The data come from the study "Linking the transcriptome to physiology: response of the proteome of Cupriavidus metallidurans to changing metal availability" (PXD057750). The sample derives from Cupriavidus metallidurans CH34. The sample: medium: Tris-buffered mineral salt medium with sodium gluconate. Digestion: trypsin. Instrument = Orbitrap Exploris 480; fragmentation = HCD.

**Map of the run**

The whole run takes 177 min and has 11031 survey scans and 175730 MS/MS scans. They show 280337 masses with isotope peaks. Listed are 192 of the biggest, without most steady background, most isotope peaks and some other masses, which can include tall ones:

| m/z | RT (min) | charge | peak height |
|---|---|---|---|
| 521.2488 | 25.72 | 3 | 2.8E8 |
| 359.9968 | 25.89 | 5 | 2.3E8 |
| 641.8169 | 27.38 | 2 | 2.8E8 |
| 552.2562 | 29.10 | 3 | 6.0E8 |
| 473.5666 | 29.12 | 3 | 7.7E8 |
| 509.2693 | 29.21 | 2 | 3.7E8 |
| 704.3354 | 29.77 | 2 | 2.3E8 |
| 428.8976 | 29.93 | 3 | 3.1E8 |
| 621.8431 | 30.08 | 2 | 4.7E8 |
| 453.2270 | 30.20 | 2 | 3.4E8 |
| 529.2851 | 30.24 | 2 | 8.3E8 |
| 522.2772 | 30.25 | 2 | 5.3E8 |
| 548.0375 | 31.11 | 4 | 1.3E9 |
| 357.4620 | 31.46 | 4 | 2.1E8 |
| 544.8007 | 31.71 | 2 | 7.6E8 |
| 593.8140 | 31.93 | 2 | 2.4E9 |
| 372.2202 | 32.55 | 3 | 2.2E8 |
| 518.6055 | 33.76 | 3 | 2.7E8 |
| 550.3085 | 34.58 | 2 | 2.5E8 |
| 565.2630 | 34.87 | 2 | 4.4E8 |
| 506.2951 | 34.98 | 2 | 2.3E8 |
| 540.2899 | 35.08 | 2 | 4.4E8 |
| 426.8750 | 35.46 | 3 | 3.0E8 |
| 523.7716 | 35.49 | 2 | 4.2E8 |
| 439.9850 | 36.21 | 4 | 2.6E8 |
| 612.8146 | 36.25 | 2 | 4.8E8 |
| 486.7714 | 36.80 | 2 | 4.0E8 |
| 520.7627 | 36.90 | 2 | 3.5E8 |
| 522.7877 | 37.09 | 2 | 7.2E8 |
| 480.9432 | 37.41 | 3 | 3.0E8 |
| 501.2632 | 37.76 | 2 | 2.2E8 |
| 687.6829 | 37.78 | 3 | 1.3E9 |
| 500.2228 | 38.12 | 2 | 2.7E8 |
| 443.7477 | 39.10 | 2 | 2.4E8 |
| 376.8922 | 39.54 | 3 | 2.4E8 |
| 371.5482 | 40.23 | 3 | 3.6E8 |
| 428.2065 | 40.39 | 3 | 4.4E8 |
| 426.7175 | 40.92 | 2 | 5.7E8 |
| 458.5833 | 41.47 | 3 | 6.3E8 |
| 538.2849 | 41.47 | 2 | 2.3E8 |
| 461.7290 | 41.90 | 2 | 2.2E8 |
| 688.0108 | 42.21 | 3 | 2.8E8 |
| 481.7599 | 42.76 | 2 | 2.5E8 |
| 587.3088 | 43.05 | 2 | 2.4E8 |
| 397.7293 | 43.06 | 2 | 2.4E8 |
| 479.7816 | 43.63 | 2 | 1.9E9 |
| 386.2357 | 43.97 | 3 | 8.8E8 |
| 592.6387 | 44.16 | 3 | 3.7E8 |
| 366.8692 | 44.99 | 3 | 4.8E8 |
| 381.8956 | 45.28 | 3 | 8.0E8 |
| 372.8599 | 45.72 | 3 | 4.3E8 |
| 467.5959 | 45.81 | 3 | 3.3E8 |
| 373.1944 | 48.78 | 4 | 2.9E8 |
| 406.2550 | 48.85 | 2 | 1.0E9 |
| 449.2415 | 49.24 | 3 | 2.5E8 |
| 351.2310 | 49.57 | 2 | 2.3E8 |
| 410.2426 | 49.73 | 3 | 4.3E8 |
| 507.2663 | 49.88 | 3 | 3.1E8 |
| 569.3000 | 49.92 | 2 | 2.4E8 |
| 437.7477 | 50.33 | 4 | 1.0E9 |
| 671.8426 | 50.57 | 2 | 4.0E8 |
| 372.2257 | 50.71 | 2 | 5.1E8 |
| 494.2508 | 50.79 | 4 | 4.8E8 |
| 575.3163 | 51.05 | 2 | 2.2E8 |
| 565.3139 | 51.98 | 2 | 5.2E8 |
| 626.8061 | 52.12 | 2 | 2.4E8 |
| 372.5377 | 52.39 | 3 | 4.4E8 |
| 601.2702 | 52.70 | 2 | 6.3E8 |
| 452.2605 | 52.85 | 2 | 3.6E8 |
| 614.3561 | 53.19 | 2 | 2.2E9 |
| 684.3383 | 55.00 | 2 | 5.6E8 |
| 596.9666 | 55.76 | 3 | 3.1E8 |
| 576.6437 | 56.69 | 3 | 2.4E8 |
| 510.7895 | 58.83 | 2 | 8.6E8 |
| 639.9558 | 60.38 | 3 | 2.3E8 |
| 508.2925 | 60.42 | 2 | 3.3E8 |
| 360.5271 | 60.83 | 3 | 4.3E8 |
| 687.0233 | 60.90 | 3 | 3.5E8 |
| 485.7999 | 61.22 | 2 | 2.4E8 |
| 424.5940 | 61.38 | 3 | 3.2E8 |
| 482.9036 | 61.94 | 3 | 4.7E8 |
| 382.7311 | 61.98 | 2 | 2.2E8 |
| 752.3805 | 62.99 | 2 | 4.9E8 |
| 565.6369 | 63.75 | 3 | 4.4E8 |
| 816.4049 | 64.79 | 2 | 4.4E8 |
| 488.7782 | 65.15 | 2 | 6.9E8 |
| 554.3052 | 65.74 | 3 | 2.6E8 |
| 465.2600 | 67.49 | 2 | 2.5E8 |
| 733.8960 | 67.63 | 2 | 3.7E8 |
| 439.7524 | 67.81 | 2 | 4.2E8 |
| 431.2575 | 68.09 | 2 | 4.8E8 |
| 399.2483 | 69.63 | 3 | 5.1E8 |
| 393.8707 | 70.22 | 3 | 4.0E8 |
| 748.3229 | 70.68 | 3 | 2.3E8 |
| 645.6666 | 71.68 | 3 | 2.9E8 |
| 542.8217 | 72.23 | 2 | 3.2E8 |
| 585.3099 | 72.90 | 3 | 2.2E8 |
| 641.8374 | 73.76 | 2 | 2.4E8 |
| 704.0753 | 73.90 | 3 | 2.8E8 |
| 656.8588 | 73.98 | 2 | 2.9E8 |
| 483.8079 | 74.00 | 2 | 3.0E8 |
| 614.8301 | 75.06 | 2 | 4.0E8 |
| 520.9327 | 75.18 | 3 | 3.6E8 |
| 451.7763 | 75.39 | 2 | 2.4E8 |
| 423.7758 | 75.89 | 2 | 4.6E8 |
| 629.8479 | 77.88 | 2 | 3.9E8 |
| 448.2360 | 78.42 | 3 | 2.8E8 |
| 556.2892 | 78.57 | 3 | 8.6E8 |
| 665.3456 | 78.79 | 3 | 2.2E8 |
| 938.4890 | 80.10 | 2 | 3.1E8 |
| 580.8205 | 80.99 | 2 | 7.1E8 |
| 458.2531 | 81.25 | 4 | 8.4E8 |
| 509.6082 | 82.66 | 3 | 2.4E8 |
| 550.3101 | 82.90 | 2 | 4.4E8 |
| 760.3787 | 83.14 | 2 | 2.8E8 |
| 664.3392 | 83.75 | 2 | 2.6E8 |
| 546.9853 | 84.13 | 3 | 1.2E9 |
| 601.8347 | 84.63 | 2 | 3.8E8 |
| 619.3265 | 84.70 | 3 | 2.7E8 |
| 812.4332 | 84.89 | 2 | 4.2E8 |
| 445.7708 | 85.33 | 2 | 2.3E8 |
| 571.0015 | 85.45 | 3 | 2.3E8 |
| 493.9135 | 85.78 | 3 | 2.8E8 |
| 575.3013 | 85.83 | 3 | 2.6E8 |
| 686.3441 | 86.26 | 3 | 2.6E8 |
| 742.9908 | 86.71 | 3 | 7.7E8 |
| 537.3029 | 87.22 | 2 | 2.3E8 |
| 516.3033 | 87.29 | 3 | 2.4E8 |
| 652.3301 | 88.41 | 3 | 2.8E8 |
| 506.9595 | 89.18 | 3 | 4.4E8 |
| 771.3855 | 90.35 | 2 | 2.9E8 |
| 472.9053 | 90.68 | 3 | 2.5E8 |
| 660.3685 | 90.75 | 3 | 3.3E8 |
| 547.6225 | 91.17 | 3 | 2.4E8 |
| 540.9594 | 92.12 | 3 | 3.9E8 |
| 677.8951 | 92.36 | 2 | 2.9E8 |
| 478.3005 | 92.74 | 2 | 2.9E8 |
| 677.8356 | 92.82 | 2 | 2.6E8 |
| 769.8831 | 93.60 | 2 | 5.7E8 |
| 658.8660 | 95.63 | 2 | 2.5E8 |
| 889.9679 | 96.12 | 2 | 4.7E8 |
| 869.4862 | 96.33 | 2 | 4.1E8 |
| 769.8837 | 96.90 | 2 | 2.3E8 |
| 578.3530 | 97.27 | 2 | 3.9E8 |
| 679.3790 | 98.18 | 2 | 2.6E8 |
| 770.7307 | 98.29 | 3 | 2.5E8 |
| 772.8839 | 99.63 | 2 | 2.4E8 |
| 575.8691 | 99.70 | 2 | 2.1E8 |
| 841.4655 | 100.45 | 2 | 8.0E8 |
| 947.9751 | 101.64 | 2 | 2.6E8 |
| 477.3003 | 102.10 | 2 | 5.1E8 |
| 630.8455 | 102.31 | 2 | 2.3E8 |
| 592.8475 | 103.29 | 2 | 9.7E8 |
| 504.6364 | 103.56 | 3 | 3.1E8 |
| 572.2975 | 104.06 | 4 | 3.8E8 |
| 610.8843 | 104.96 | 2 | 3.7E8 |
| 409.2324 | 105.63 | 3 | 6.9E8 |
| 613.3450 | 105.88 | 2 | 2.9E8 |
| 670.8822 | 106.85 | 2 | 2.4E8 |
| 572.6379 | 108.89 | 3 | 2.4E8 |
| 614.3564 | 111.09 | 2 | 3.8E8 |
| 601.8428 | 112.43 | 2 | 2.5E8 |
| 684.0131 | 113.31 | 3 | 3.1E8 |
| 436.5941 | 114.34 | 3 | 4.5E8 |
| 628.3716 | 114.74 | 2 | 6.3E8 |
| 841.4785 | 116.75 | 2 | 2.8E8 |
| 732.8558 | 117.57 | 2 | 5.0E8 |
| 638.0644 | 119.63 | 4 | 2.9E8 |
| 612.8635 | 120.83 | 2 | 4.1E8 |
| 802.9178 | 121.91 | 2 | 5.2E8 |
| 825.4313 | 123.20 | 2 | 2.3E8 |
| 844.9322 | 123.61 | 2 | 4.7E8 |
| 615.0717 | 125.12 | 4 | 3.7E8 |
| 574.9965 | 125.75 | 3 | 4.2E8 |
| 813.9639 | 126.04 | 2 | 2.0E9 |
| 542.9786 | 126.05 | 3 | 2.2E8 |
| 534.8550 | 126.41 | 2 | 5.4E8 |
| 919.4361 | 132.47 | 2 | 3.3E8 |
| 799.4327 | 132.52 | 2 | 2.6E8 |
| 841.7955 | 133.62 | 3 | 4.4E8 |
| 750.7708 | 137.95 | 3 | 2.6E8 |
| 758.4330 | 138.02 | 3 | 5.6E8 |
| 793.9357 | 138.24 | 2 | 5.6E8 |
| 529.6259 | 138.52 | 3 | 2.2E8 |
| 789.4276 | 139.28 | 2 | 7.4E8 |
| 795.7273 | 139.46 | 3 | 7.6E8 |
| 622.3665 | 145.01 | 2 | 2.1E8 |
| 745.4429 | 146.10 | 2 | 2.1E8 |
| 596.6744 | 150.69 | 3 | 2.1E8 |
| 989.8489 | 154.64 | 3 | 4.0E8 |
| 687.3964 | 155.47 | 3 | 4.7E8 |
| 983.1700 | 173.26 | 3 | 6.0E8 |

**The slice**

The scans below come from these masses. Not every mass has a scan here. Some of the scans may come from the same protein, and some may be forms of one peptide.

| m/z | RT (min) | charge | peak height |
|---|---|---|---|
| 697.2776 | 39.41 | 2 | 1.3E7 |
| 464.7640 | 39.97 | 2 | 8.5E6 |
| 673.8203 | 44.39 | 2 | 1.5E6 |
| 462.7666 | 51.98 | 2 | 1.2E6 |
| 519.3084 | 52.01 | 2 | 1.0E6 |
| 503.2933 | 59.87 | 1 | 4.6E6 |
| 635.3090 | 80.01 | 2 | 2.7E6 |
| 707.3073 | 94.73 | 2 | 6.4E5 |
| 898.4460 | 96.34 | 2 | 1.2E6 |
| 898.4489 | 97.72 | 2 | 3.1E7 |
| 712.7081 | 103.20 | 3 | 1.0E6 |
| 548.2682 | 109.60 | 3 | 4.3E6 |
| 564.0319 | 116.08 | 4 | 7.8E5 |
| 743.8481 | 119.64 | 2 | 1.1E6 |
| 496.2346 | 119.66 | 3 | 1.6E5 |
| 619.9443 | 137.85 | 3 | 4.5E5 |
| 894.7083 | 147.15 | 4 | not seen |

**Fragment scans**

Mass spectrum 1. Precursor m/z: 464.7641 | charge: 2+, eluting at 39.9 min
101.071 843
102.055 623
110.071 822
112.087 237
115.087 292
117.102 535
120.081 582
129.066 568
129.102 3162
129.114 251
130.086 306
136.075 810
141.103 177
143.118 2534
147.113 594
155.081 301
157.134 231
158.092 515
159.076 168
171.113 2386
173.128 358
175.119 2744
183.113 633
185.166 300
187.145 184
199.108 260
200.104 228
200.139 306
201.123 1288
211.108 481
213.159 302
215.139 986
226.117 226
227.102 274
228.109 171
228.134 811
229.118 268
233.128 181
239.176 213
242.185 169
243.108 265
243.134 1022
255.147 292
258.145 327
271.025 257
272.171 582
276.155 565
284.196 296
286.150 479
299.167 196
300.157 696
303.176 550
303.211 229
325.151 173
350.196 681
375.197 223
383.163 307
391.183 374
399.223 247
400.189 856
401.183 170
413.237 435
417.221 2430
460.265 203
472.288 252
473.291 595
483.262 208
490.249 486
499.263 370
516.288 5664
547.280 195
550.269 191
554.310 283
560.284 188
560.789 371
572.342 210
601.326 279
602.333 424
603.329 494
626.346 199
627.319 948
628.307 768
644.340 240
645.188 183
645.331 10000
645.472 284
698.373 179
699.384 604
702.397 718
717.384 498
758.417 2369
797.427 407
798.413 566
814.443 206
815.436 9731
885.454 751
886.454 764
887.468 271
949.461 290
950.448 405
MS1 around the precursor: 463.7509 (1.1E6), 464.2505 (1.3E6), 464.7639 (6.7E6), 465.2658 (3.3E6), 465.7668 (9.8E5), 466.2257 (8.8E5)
Ions assigned: y5+ 645.331, y7+ 815.436, y4+ 516.288, y1+ 175.119, a2+ 143.118, y3+ 417.221, b2+ 171.113, y6+ 758.417, EV-CO internal 201.123, IE internal 243.134, IE-CO internal 215.139, y5-H2O+ 627.319, y3-NH3+ 400.189, imm Q 101.071, y5-NH3+ 628.307, GIE internal 300.157, imm E 102.055, y7-NH3+ 798.413, y2+ 303.176, y1-NH3+ 158.092, EV-H2O internal 211.108, y2-NH3+ 286.150, b4+ 413.237, y7-H2O+ 797.427, y4-NH3+ 499.263, b3+ 284.196, EV internal 229.118, NQ internal 243.108, imm R 129.114, GIEV internal 399.223, imm R-NH3 112.087, b6+ 626.346
Sequence: LGIEVNQR, firm

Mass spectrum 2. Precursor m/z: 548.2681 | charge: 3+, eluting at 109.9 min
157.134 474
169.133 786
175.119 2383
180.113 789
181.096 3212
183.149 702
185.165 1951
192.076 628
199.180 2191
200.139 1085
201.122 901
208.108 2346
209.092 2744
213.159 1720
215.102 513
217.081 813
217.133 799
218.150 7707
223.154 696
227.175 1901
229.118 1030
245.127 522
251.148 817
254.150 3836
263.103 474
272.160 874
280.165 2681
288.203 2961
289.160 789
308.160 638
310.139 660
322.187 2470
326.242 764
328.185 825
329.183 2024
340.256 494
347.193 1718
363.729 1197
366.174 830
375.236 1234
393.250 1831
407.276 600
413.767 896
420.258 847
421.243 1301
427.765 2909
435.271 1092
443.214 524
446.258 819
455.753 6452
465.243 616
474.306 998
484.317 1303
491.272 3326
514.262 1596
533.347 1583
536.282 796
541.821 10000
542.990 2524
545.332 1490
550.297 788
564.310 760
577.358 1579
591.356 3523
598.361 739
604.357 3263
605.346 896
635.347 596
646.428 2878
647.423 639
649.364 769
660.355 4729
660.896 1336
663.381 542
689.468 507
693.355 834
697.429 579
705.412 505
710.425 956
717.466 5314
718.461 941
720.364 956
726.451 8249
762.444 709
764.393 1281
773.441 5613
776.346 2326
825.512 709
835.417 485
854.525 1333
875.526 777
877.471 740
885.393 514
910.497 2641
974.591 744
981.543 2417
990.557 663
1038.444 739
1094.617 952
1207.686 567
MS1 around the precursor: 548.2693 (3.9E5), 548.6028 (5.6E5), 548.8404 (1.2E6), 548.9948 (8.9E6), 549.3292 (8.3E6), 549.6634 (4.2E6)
Ions assigned: y2+ 288.203, y1+ 175.119, b6+ 776.346, b4+ 514.262, y3+ 375.236, y4+ 474.306, y6+ 720.364, y5+ 605.346, b8+ 1038.444
Sequence: RLEDFDFDMVSIR, good
Probably mixed in: QPVLLLAHIDVVEAK/3 at m/z 548.99, with y2+ 218.150, y3+ 347.193, y4+ 446.258, y5+ 545.332, y6+ 660.355, y7+ 773.441, y8+ 910.497, y10+ 1094.617

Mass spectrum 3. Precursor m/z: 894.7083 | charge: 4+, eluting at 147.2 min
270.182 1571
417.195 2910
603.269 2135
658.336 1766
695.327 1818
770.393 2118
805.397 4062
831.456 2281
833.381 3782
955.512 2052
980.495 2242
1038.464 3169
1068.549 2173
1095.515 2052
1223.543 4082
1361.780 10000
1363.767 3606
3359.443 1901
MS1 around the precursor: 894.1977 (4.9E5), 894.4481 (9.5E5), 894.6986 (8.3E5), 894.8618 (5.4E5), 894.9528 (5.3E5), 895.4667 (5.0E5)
Ions assigned: y13+ 1361.780, b10+ 1223.543, b6+ 805.397, y16++ 831.456, b10-H2O++ 603.269, y18++ 955.512, b12-H2O++ 695.327, b5+ 658.336
Sequence: RLDSWFSN[Deamidated]SELAASTTFDGKPGPGELALLEPLR, tentative; RLDSWFSNSELAASTTFDGKPGPGELALLEPLR picked at isotope +1, speculative

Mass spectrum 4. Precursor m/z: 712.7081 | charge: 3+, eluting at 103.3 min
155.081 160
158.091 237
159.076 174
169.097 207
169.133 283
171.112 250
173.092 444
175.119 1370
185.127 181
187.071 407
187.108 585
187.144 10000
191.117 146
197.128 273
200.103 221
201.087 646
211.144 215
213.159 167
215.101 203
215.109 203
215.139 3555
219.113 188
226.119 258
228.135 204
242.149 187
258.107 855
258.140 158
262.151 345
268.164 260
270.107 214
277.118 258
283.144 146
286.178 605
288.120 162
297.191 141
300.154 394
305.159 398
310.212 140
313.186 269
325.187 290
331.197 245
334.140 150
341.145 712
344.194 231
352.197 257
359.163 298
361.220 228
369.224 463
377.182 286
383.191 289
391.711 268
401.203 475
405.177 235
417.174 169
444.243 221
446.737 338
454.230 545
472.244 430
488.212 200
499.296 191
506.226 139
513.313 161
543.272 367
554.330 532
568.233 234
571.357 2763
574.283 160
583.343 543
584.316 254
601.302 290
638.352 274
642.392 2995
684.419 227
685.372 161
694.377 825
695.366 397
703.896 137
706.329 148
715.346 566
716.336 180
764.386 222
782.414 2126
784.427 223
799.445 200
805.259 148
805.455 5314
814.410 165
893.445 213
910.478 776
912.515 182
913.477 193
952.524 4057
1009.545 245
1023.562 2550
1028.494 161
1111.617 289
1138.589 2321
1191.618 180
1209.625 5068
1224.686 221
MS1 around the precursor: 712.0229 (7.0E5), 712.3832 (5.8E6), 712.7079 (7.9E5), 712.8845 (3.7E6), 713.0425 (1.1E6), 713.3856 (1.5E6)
Ions assigned: y7+ 782.414, y1+ 175.119, y8+ 910.478, b2+ 201.087, a3+ 286.178, y3+ 369.224, a2+ 173.092, y8-H2O++ 446.737, b7+ 638.352, y7++ 391.711, y3-NH3+ 352.197, y5+ 584.316, y9+ 1009.545, y1-NH3+ 158.091, y8-NH3+ 893.445, b10+ 913.477, b11+ 1028.494
Sequence: AELPAGVFGADVVQPTTNPPR, good

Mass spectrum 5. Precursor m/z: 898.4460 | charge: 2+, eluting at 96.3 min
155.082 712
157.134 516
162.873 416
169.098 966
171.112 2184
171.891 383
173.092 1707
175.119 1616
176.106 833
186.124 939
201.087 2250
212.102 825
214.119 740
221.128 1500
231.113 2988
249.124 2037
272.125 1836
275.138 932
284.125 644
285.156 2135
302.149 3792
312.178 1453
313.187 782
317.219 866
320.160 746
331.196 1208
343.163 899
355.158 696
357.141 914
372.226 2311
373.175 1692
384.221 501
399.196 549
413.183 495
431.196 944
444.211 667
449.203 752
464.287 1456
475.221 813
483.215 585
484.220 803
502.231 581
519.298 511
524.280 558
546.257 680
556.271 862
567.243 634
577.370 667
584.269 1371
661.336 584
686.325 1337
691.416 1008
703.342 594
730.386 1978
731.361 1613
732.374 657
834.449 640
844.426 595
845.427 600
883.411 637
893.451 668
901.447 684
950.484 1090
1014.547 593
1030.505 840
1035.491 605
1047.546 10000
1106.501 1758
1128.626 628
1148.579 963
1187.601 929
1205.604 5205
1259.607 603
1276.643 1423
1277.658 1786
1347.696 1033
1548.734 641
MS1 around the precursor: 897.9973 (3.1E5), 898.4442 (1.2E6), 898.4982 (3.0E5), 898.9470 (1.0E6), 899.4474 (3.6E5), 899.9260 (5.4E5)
Ions assigned: y10+ 1047.546, y12+ 1205.604, b3-H2O+ 302.149, b2-H2O+ 231.113, AE internal 201.087, GL internal 171.112, b2+ 249.124, AEA internal 272.125, TA internal 173.092, TAEA internal 373.175, a2+ 221.128, y4+ 464.287, y13+ 1276.643, PGSDNL internal 584.269, y9+ 950.484, y14+ 1347.696, y6+ 691.416, y11+ 1148.579, b4-H2O+ 431.196, y12-H2O+ 1187.601, PGSD internal 357.141, DNL internal 343.163, y3+ 317.219, y10-NH3+ 1030.505, b4+ 449.203, b3+ 320.160, PG internal 155.082, y5+ 577.370, y13-NH3+ 1259.607, b5-H2O+ 502.231, y10++ 524.280
Sequence: FTAEAAGTPGSDNLFGLK, firm

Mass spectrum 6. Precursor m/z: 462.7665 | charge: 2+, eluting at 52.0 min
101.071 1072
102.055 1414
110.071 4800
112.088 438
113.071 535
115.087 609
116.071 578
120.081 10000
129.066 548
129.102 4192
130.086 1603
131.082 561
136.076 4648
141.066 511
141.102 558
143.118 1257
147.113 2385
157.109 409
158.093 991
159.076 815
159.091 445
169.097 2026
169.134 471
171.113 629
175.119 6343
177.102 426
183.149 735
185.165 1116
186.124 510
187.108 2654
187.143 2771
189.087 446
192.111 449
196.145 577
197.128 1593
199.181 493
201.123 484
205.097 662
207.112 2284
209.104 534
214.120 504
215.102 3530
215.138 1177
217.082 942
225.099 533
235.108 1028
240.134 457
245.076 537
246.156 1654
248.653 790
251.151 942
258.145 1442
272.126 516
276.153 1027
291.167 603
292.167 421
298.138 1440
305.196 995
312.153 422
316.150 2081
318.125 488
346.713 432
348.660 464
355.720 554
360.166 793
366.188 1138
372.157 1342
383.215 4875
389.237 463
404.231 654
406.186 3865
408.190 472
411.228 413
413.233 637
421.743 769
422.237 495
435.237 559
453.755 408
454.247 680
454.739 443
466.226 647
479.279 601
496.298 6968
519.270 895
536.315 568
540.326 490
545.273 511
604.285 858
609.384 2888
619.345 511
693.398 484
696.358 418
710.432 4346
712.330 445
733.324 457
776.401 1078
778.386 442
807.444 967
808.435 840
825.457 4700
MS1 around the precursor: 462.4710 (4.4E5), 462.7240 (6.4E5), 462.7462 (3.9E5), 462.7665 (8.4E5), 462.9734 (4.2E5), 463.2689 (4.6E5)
Ions assigned: y4+ 496.298, y1+ 175.119, y3+ 383.215, imm H 110.071, y7+ 825.457, y6+ 710.432, b2+ 215.102, y5+ 609.384, TL-CO internal 187.143, a2+ 187.108, b3+ 316.150, y2+ 246.156, TL-H2O internal 197.128, b3-H2O+ 298.138, TL internal 215.138, y3-NH3+ 366.188, y5++ 305.196, y1-NH3+ 158.093, y7-H2O+ 807.444, DT internal 217.082, LH internal 251.151, y7-NH3+ 808.435, y4++ 248.653, y7-H2O++ 404.231, y7++ 413.233, y6++ 355.720, HA internal 209.104, y6-NH3+ 693.398, DT-CO internal 189.087, imm R-NH3 112.088, y6-H2O++ 346.713, b4-H2O+ 411.228, y1-H2O+ 157.109
Sequence: VDTLLHAR, firm

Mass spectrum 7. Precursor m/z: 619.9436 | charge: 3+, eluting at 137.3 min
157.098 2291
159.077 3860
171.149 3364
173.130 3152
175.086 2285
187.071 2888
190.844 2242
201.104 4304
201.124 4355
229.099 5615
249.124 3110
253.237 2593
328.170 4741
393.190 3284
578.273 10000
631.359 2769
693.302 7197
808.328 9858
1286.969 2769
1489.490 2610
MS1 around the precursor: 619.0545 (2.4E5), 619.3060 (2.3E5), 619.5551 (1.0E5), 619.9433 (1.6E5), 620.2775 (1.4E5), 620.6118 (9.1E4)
Ions assigned: y6+ 578.273, y8+ 808.328, y7+ 693.302, PM internal 229.099, PMV internal 328.170, PM-CO internal 201.104, a2+ 159.077, y3+ 393.190, b2+ 187.071
Sequence: GEPMVFEFLDDGGAMSR, good

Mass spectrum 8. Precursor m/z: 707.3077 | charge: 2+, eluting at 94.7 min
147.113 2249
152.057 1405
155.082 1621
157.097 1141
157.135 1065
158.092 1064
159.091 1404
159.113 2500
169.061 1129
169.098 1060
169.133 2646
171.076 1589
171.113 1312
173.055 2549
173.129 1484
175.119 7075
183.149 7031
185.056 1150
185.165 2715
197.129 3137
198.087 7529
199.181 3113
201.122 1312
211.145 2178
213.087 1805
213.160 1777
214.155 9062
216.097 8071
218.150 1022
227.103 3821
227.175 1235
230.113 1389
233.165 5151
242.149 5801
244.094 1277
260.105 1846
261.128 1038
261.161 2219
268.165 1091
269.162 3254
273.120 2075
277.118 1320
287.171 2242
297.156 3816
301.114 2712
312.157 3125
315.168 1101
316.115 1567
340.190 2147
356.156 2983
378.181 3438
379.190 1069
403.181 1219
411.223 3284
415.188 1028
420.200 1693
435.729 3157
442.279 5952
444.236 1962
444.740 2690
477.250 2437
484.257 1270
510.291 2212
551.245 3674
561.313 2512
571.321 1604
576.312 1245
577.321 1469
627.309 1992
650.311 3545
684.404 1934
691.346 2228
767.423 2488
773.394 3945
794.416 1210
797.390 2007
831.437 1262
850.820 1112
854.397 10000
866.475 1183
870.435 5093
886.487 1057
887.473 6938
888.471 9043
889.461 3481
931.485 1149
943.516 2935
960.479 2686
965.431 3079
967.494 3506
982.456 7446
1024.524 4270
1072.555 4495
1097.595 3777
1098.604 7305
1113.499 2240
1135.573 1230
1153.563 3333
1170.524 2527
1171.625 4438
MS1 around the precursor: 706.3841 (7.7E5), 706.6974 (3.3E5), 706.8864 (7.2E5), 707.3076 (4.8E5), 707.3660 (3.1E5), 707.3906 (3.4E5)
Ions assigned: y7+ 854.397, a3+ 216.097, y8+ 982.456, y1+ 175.119, y4+ 551.245, y5+ 650.311, y8-NH3+ 965.431, b4+ 301.114, b2+ 173.055, y10+ 1170.524, y9+ 1113.499, a4+ 273.120, y6+ 797.390, AGM internal 260.105, y3+ 420.200, b3+ 244.094, y3-NH3+ 403.181, y1-NH3+ 158.092
Sequence: N[Deamidated]GAGMQGFVMNMR, firm

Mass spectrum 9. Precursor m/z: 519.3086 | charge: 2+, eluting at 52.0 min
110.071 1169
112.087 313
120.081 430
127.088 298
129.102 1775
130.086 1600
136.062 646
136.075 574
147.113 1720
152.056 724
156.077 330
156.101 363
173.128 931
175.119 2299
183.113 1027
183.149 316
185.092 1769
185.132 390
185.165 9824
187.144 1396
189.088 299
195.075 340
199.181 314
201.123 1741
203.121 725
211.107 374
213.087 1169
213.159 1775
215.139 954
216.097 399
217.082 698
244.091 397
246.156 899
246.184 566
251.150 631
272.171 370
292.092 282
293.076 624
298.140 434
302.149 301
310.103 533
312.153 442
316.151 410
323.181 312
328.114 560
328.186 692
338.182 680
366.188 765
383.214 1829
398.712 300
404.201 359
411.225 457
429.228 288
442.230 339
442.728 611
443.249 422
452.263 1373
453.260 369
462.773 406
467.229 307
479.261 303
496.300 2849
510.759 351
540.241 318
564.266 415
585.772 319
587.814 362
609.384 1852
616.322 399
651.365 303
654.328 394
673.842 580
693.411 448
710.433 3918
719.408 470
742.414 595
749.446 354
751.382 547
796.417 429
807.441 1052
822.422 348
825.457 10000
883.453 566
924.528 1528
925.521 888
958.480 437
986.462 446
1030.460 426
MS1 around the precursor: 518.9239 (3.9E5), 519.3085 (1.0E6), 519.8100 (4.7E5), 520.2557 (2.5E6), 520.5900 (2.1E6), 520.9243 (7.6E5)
Compared with scan 6, the neutral mass is about 113.08 Da heavier. The peaks in common include scan 6's y1+, y2+, y3+, y4+, y5+, y6+ and y7+. Moved by the same mass: scan 6's b2+ to 328.186 (b3+ here), b3+ to 429.228 (b4+ here).
Ions assigned: y7+ 825.457, a2+ 185.165, y6+ 710.433, y4+ 496.300, y1+ 175.119, y5+ 609.384, y3+ 383.214, b2+ 213.159, y8+ 924.528, TL-CO internal 187.144, imm H 110.071, y7-H2O+ 807.441, TL internal 215.139, y2+ 246.156, y3-NH3+ 366.188, DT internal 217.082, b3+ 328.186, LH internal 251.150, b4-H2O+ 411.225, y6-NH3+ 693.411, VDT-H2O internal 298.140, DTLL internal 443.249, VDT internal 316.151, y8++ 462.773, imm R-NH3 112.087, DT-CO internal 189.088, b4+ 429.228
Sequence: LVDTLLHAR, firm

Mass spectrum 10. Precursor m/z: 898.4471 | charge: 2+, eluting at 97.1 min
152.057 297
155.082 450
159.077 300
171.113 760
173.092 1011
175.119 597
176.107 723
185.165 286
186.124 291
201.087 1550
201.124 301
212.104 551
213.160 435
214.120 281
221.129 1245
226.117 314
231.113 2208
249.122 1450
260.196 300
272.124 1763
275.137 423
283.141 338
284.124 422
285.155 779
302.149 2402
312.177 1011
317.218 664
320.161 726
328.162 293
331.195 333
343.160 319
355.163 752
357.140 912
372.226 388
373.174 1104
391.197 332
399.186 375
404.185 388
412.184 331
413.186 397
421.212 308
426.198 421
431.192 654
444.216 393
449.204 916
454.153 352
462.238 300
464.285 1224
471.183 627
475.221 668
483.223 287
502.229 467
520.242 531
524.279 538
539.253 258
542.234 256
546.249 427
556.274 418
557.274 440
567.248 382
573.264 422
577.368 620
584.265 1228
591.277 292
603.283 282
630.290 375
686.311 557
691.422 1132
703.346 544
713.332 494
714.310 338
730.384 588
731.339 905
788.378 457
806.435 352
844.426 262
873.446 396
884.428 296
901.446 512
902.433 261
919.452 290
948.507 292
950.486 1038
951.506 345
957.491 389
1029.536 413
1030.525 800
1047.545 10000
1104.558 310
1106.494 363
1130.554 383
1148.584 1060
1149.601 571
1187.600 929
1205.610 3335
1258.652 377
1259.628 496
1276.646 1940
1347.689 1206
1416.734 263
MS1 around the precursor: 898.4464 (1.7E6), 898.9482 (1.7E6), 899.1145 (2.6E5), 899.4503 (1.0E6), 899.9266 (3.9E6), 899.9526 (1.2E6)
Same precursor as scan 5. The peaks in common include that scan's y6+, y9+, y10+, y10++, y11+, y12+, y13+ and y14+.
Ions assigned: y10+ 1047.545, y12+ 1205.610, b3-H2O+ 302.149, b2-H2O+ 231.113, y13+ 1276.646, AEA internal 272.124, AE internal 201.087, b2+ 249.122, a2+ 221.129, PGSDNL internal 584.265, y4+ 464.285, y14+ 1347.689, y6+ 691.422, TAEA internal 373.174, y11+ 1148.584, y9+ 950.486, TA internal 173.092, y12-H2O+ 1187.600, b4+ 449.204, PGSD internal 357.140, b8-H2O+ 731.339, y10-NH3+ 1030.525, GL internal 171.113, b3+ 320.161, y3+ 317.218, b4-H2O+ 431.192, PGSDN internal 471.183, y5+ 577.368, y10++ 524.279, b5+ 520.242, y13-NH3+ 1259.628, b5-H2O+ 502.229, PG internal 155.082, b6-H2O+ 573.264, y10-H2O+ 1029.536, y13-H2O+ 1258.652, b7-H2O+ 630.290, y7+ 806.435, DNL internal 343.160, GT internal 159.077, y2+ 260.196, b6+ 591.277
Sequence: FTAEAAGTPGSDNLFGLK, firm

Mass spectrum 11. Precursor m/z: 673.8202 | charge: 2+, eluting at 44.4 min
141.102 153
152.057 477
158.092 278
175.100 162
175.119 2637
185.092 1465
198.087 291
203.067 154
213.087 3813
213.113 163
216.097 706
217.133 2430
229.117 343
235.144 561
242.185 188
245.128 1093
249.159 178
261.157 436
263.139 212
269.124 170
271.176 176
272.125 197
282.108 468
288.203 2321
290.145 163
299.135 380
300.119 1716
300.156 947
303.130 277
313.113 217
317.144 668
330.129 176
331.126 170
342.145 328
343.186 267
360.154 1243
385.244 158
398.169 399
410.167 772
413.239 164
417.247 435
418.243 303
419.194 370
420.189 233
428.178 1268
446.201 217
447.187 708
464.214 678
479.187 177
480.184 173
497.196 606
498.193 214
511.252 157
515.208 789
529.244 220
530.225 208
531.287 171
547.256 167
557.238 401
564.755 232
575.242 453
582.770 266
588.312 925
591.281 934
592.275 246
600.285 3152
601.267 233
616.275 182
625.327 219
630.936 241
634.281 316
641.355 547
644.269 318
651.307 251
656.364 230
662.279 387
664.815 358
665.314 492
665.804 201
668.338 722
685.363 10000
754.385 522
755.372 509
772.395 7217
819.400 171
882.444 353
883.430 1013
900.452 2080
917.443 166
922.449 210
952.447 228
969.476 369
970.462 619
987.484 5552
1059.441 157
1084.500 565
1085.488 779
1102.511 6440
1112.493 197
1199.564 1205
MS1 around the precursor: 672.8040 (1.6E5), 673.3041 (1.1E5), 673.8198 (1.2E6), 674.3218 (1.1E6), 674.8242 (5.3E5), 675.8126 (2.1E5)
Ions assigned: y6+ 685.363, y7+ 772.395, y10+ 1102.511, y9+ 987.484, PD internal 213.087, y11++ 600.285, y1+ 175.119, a2+ 217.133, y2+ 288.203, y8+ 900.452, PDS internal 300.119, SP internal 185.092, PDSQ internal 428.178, b3+ 360.154, y11+ 1199.564, b2+ 245.128, y8-NH3+ 883.430, y11-H2O++ 591.281, y5+ 588.312, PDSQS internal 515.208, y10-NH3+ 1085.488, y6-NH3+ 668.338, b4+ 447.187, SQ internal 216.097, y9-NH3+ 970.462, y10-H2O+ 1084.500, y7-H2O+ 754.385, y7-NH3+ 755.372, parent-H2O++ isotope 665.314, PDS-H2O internal 282.108, b5+ 575.242, y3+ 417.247, b5-H2O+ 557.238, PGNE internal 398.169, b6+ 662.279, a4+ 419.194, y9-H2O+ 969.476, parent-H2O++ 664.815, y8-H2O+ 882.444, b3-H2O+ 342.145, b6-H2O+ 644.269, a6+ 634.281, SQ-H2O internal 198.087, y1-NH3+ 158.092, SQS internal 303.130, y6++ 343.186, DSQ-H2O internal 313.113, y2-NH3+ 271.176, y4+ 531.287, PGN internal 269.124, DSQ internal 331.126, PGNEL internal 511.252, b10+ 1059.441, DS internal 203.067
Sequence: FPDSQSPGNELR, firm

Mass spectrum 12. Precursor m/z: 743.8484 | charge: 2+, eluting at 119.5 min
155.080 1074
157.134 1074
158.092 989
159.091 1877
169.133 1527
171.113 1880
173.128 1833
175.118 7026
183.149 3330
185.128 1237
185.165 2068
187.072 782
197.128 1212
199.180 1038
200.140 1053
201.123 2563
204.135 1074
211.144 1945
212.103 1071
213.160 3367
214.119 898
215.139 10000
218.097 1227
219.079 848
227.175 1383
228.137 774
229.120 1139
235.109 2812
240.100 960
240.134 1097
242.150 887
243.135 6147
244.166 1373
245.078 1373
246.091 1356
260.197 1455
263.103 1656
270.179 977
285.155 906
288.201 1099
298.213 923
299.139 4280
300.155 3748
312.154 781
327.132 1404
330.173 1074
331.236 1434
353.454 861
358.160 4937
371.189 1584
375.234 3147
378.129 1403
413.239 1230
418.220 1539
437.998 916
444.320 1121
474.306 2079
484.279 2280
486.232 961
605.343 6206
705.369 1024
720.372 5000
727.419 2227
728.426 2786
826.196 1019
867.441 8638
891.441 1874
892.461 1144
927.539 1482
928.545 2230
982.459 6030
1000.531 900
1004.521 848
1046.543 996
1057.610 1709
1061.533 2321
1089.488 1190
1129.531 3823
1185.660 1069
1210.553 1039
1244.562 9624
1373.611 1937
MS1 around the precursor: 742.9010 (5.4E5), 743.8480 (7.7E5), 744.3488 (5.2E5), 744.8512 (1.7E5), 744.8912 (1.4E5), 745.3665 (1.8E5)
Compared with scan 2, the neutral mass is about 156.10 Da lighter. The peaks in common include scan 2's y1+, y2+, y3+, y4+, y5+ and y6+. Shifted by that mass: that scan's b4+ to 358.160 (b3+ here).
Ions assigned: a2+ 215.139, y10+ 1244.562, y7+ 867.441, y1+ 175.118, y5+ 605.343, b2+ 243.135, y8+ 982.459, y6+ 720.372, b3+ 358.160, y9+ 1129.531, y3+ 375.234, DF-CO internal 235.109, SI internal 201.123, y4+ 474.306, y11+ 1373.611, SI-CO internal 173.128, DF internal 263.103, DFD internal 378.129, ED internal 245.078, y2+ 288.201, y1-NH3+ 158.092
Sequence: LEDFDFDMVSIR, firm

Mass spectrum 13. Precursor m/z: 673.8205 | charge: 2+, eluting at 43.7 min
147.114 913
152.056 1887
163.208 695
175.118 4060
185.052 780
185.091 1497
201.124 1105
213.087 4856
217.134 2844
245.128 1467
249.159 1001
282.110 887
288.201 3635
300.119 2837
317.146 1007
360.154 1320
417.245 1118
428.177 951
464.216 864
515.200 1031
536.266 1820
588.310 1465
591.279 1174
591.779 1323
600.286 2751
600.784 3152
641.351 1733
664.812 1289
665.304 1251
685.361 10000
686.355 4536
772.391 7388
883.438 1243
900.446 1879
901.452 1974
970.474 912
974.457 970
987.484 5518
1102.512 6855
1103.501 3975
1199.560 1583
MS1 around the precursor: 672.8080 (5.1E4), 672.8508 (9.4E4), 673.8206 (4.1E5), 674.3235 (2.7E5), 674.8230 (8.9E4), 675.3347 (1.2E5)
The same precursor as scan 11. Shared peaks include that scan's y5+, y6+, y7+, y8+, y9+, y10+, y11+ and y11++.
Ions assigned: y6+ 685.361, y7+ 772.391, y10+ 1102.512, y9+ 987.484, PD internal 213.087, y1+ 175.118, y2+ 288.201, y11++ isotope 600.784, a2+ 217.134, PDS internal 300.119, y11++ 600.286, y8+ isotope 901.452, y8+ 900.446, y11+ 1199.560, SP internal 185.091, b2+ 245.128, y5+ 588.310, y11-H2O++ isotope 591.779, b3+ 360.154, parent-H2O++ 664.812, parent-NH3++ 665.304, y11-H2O++ 591.279, y3+ 417.245, PDSQ internal 428.177, PDS-H2O internal 282.110
Sequence: FPDSQSPGNELR, firm

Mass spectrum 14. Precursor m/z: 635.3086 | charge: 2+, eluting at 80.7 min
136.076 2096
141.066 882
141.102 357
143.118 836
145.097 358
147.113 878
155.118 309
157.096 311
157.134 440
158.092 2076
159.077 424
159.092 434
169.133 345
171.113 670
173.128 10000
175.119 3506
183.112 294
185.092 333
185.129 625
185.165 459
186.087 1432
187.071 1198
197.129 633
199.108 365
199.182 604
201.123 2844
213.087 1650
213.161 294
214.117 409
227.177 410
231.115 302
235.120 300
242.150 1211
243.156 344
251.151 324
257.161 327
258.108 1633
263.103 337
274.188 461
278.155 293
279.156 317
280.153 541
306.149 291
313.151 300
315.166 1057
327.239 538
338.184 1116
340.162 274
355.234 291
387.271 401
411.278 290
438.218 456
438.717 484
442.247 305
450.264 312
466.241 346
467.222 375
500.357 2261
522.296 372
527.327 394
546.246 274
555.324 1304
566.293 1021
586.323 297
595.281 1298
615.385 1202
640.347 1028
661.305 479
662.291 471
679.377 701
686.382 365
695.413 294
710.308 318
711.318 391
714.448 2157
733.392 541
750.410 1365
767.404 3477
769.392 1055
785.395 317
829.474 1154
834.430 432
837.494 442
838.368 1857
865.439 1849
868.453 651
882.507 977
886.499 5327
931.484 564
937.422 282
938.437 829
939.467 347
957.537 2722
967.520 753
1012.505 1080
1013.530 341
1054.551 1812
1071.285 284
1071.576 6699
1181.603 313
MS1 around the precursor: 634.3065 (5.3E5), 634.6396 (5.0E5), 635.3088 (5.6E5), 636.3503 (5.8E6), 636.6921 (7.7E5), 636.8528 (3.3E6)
Ions assigned: y1+ 175.119, imm Y 136.076, y1-NH3+ 158.092, y7+ 865.439, b3+ 258.108, y6+ 750.410, y2+ 338.184, y8+ 1012.505, y4+ 566.293, y5+ 679.377, y6-NH3+ 733.392, y3+ 467.222
Sequence: AGEFDAIVEYR, firm

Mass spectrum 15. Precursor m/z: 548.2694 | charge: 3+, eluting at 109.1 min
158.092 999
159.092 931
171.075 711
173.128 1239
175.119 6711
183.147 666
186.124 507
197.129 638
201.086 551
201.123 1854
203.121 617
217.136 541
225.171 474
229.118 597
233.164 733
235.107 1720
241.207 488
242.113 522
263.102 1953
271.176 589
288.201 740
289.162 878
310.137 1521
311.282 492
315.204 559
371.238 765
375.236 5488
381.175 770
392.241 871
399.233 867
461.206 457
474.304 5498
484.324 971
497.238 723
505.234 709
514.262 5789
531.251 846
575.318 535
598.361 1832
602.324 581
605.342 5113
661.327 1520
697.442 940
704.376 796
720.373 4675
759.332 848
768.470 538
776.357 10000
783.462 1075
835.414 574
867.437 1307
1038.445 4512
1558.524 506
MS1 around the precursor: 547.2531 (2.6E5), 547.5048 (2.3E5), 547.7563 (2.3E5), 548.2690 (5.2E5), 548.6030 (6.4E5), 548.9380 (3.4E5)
The same precursor as scan 2. The peaks in common include that scan's b6+, b8+, y1+, y2+, y3+, y4+, y5+ and y6+.
Ions assigned: b6+ 776.357, y1+ 175.119, b4+ 514.262, y4+ 474.304, y3+ 375.236, y5+ 605.342, y6+ 720.373, b8+ 1038.445, DF internal 263.102, SI internal 201.123, DF-CO internal 235.107, b5+ 661.327, y7+ 867.437, SI-CO internal 173.128, y1-NH3+ 158.092, b3+ 399.233, b6-NH3+ 759.332, a3+ 371.238, y2+ 288.201, b4-NH3+ 497.238, y2-NH3+ 271.176
Sequence: RLEDFDFDMVSIR, firm

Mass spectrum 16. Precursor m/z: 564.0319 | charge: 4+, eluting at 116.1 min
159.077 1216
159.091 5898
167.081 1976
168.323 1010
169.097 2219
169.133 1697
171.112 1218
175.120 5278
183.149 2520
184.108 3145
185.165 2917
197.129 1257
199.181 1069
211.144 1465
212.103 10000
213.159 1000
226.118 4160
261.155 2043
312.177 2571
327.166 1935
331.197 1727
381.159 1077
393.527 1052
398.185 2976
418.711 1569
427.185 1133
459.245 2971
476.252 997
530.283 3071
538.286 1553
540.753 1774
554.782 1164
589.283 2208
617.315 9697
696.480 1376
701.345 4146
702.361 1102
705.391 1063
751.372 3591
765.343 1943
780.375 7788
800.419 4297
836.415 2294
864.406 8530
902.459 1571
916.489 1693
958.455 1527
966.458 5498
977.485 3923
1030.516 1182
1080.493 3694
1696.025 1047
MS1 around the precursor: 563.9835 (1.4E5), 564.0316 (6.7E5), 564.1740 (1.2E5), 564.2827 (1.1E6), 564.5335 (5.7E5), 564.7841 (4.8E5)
Ions assigned: PN internal 212.103, y5+ 617.315, b7+ 864.406, y6+ 780.375, imm W 159.091, y7+ 966.458, y1+ 175.120, b6+ 701.345, b8+ 977.485, y8+ 1080.493, PN-CO internal 184.108, y4+ 530.283, PNW internal 398.185, y3+ 459.245, a2+ 185.165, y2+ 312.177, a7+ 836.415, y9++ 589.283, y8++ 540.753, VP-CO internal 169.133, b5+ 538.286, VP internal 197.129, SA internal 159.077, b2+ 213.159
Sequence: VLMHGYYIVPNWYSAFHR, firm

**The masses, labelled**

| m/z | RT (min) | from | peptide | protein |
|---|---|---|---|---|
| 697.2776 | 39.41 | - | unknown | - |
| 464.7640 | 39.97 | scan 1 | LGIEVNQR | yejA |
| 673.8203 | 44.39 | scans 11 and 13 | FPDSQSPGNELR | yejA |
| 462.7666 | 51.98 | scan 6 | VDTLLHAR | yejA |
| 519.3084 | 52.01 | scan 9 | LVDTLLHAR | yejA |
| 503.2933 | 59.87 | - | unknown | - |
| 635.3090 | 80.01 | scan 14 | AGEFDAIVEYR | yejA |
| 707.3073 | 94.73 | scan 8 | N[Deamidated]GAGMQGFVMNMR | yejA |
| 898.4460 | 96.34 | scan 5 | FTAEAAGTPGSDNLFGLK | yejA |
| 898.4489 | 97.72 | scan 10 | FTAEAAGTPGSDNLFGLK | yejA |
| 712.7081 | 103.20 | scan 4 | AELPAGVFGADVVQPTTNPPR | yejA |
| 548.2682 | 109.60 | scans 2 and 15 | RLEDFDFDMVSIR | yejA |
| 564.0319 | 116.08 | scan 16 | VLMHGYYIVPNWYSAFHR | yejA |
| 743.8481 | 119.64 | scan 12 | LEDFDFDMVSIR | yejA |
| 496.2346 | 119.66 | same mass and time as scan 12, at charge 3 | LEDFDFDMVSIR | yejA |
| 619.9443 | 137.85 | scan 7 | GEPMVFEFLDDGGAMSR | yejA |
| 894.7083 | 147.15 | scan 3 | RLDSWFSN[Deamidated]SELAASTTFDGKPGPGELALLEPLR (only a guess) | yejA, if the peptide is right |

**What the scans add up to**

- Scans 1, 2, 4, 5, 6, 7, 8, 9, 10, 11, 12, 13, 14, 15 and 16: 12 peptides of ABC superfamily transporter subunit (Periplasmic-binding component) (yejA, Q1LLF1). These scans cover residues 323-333, 360-372, 438-458, 488-504, 516-523, 533-557, 560-577, 584-592 and 607-624 of its 661 residues. Scan 3 may belong here too.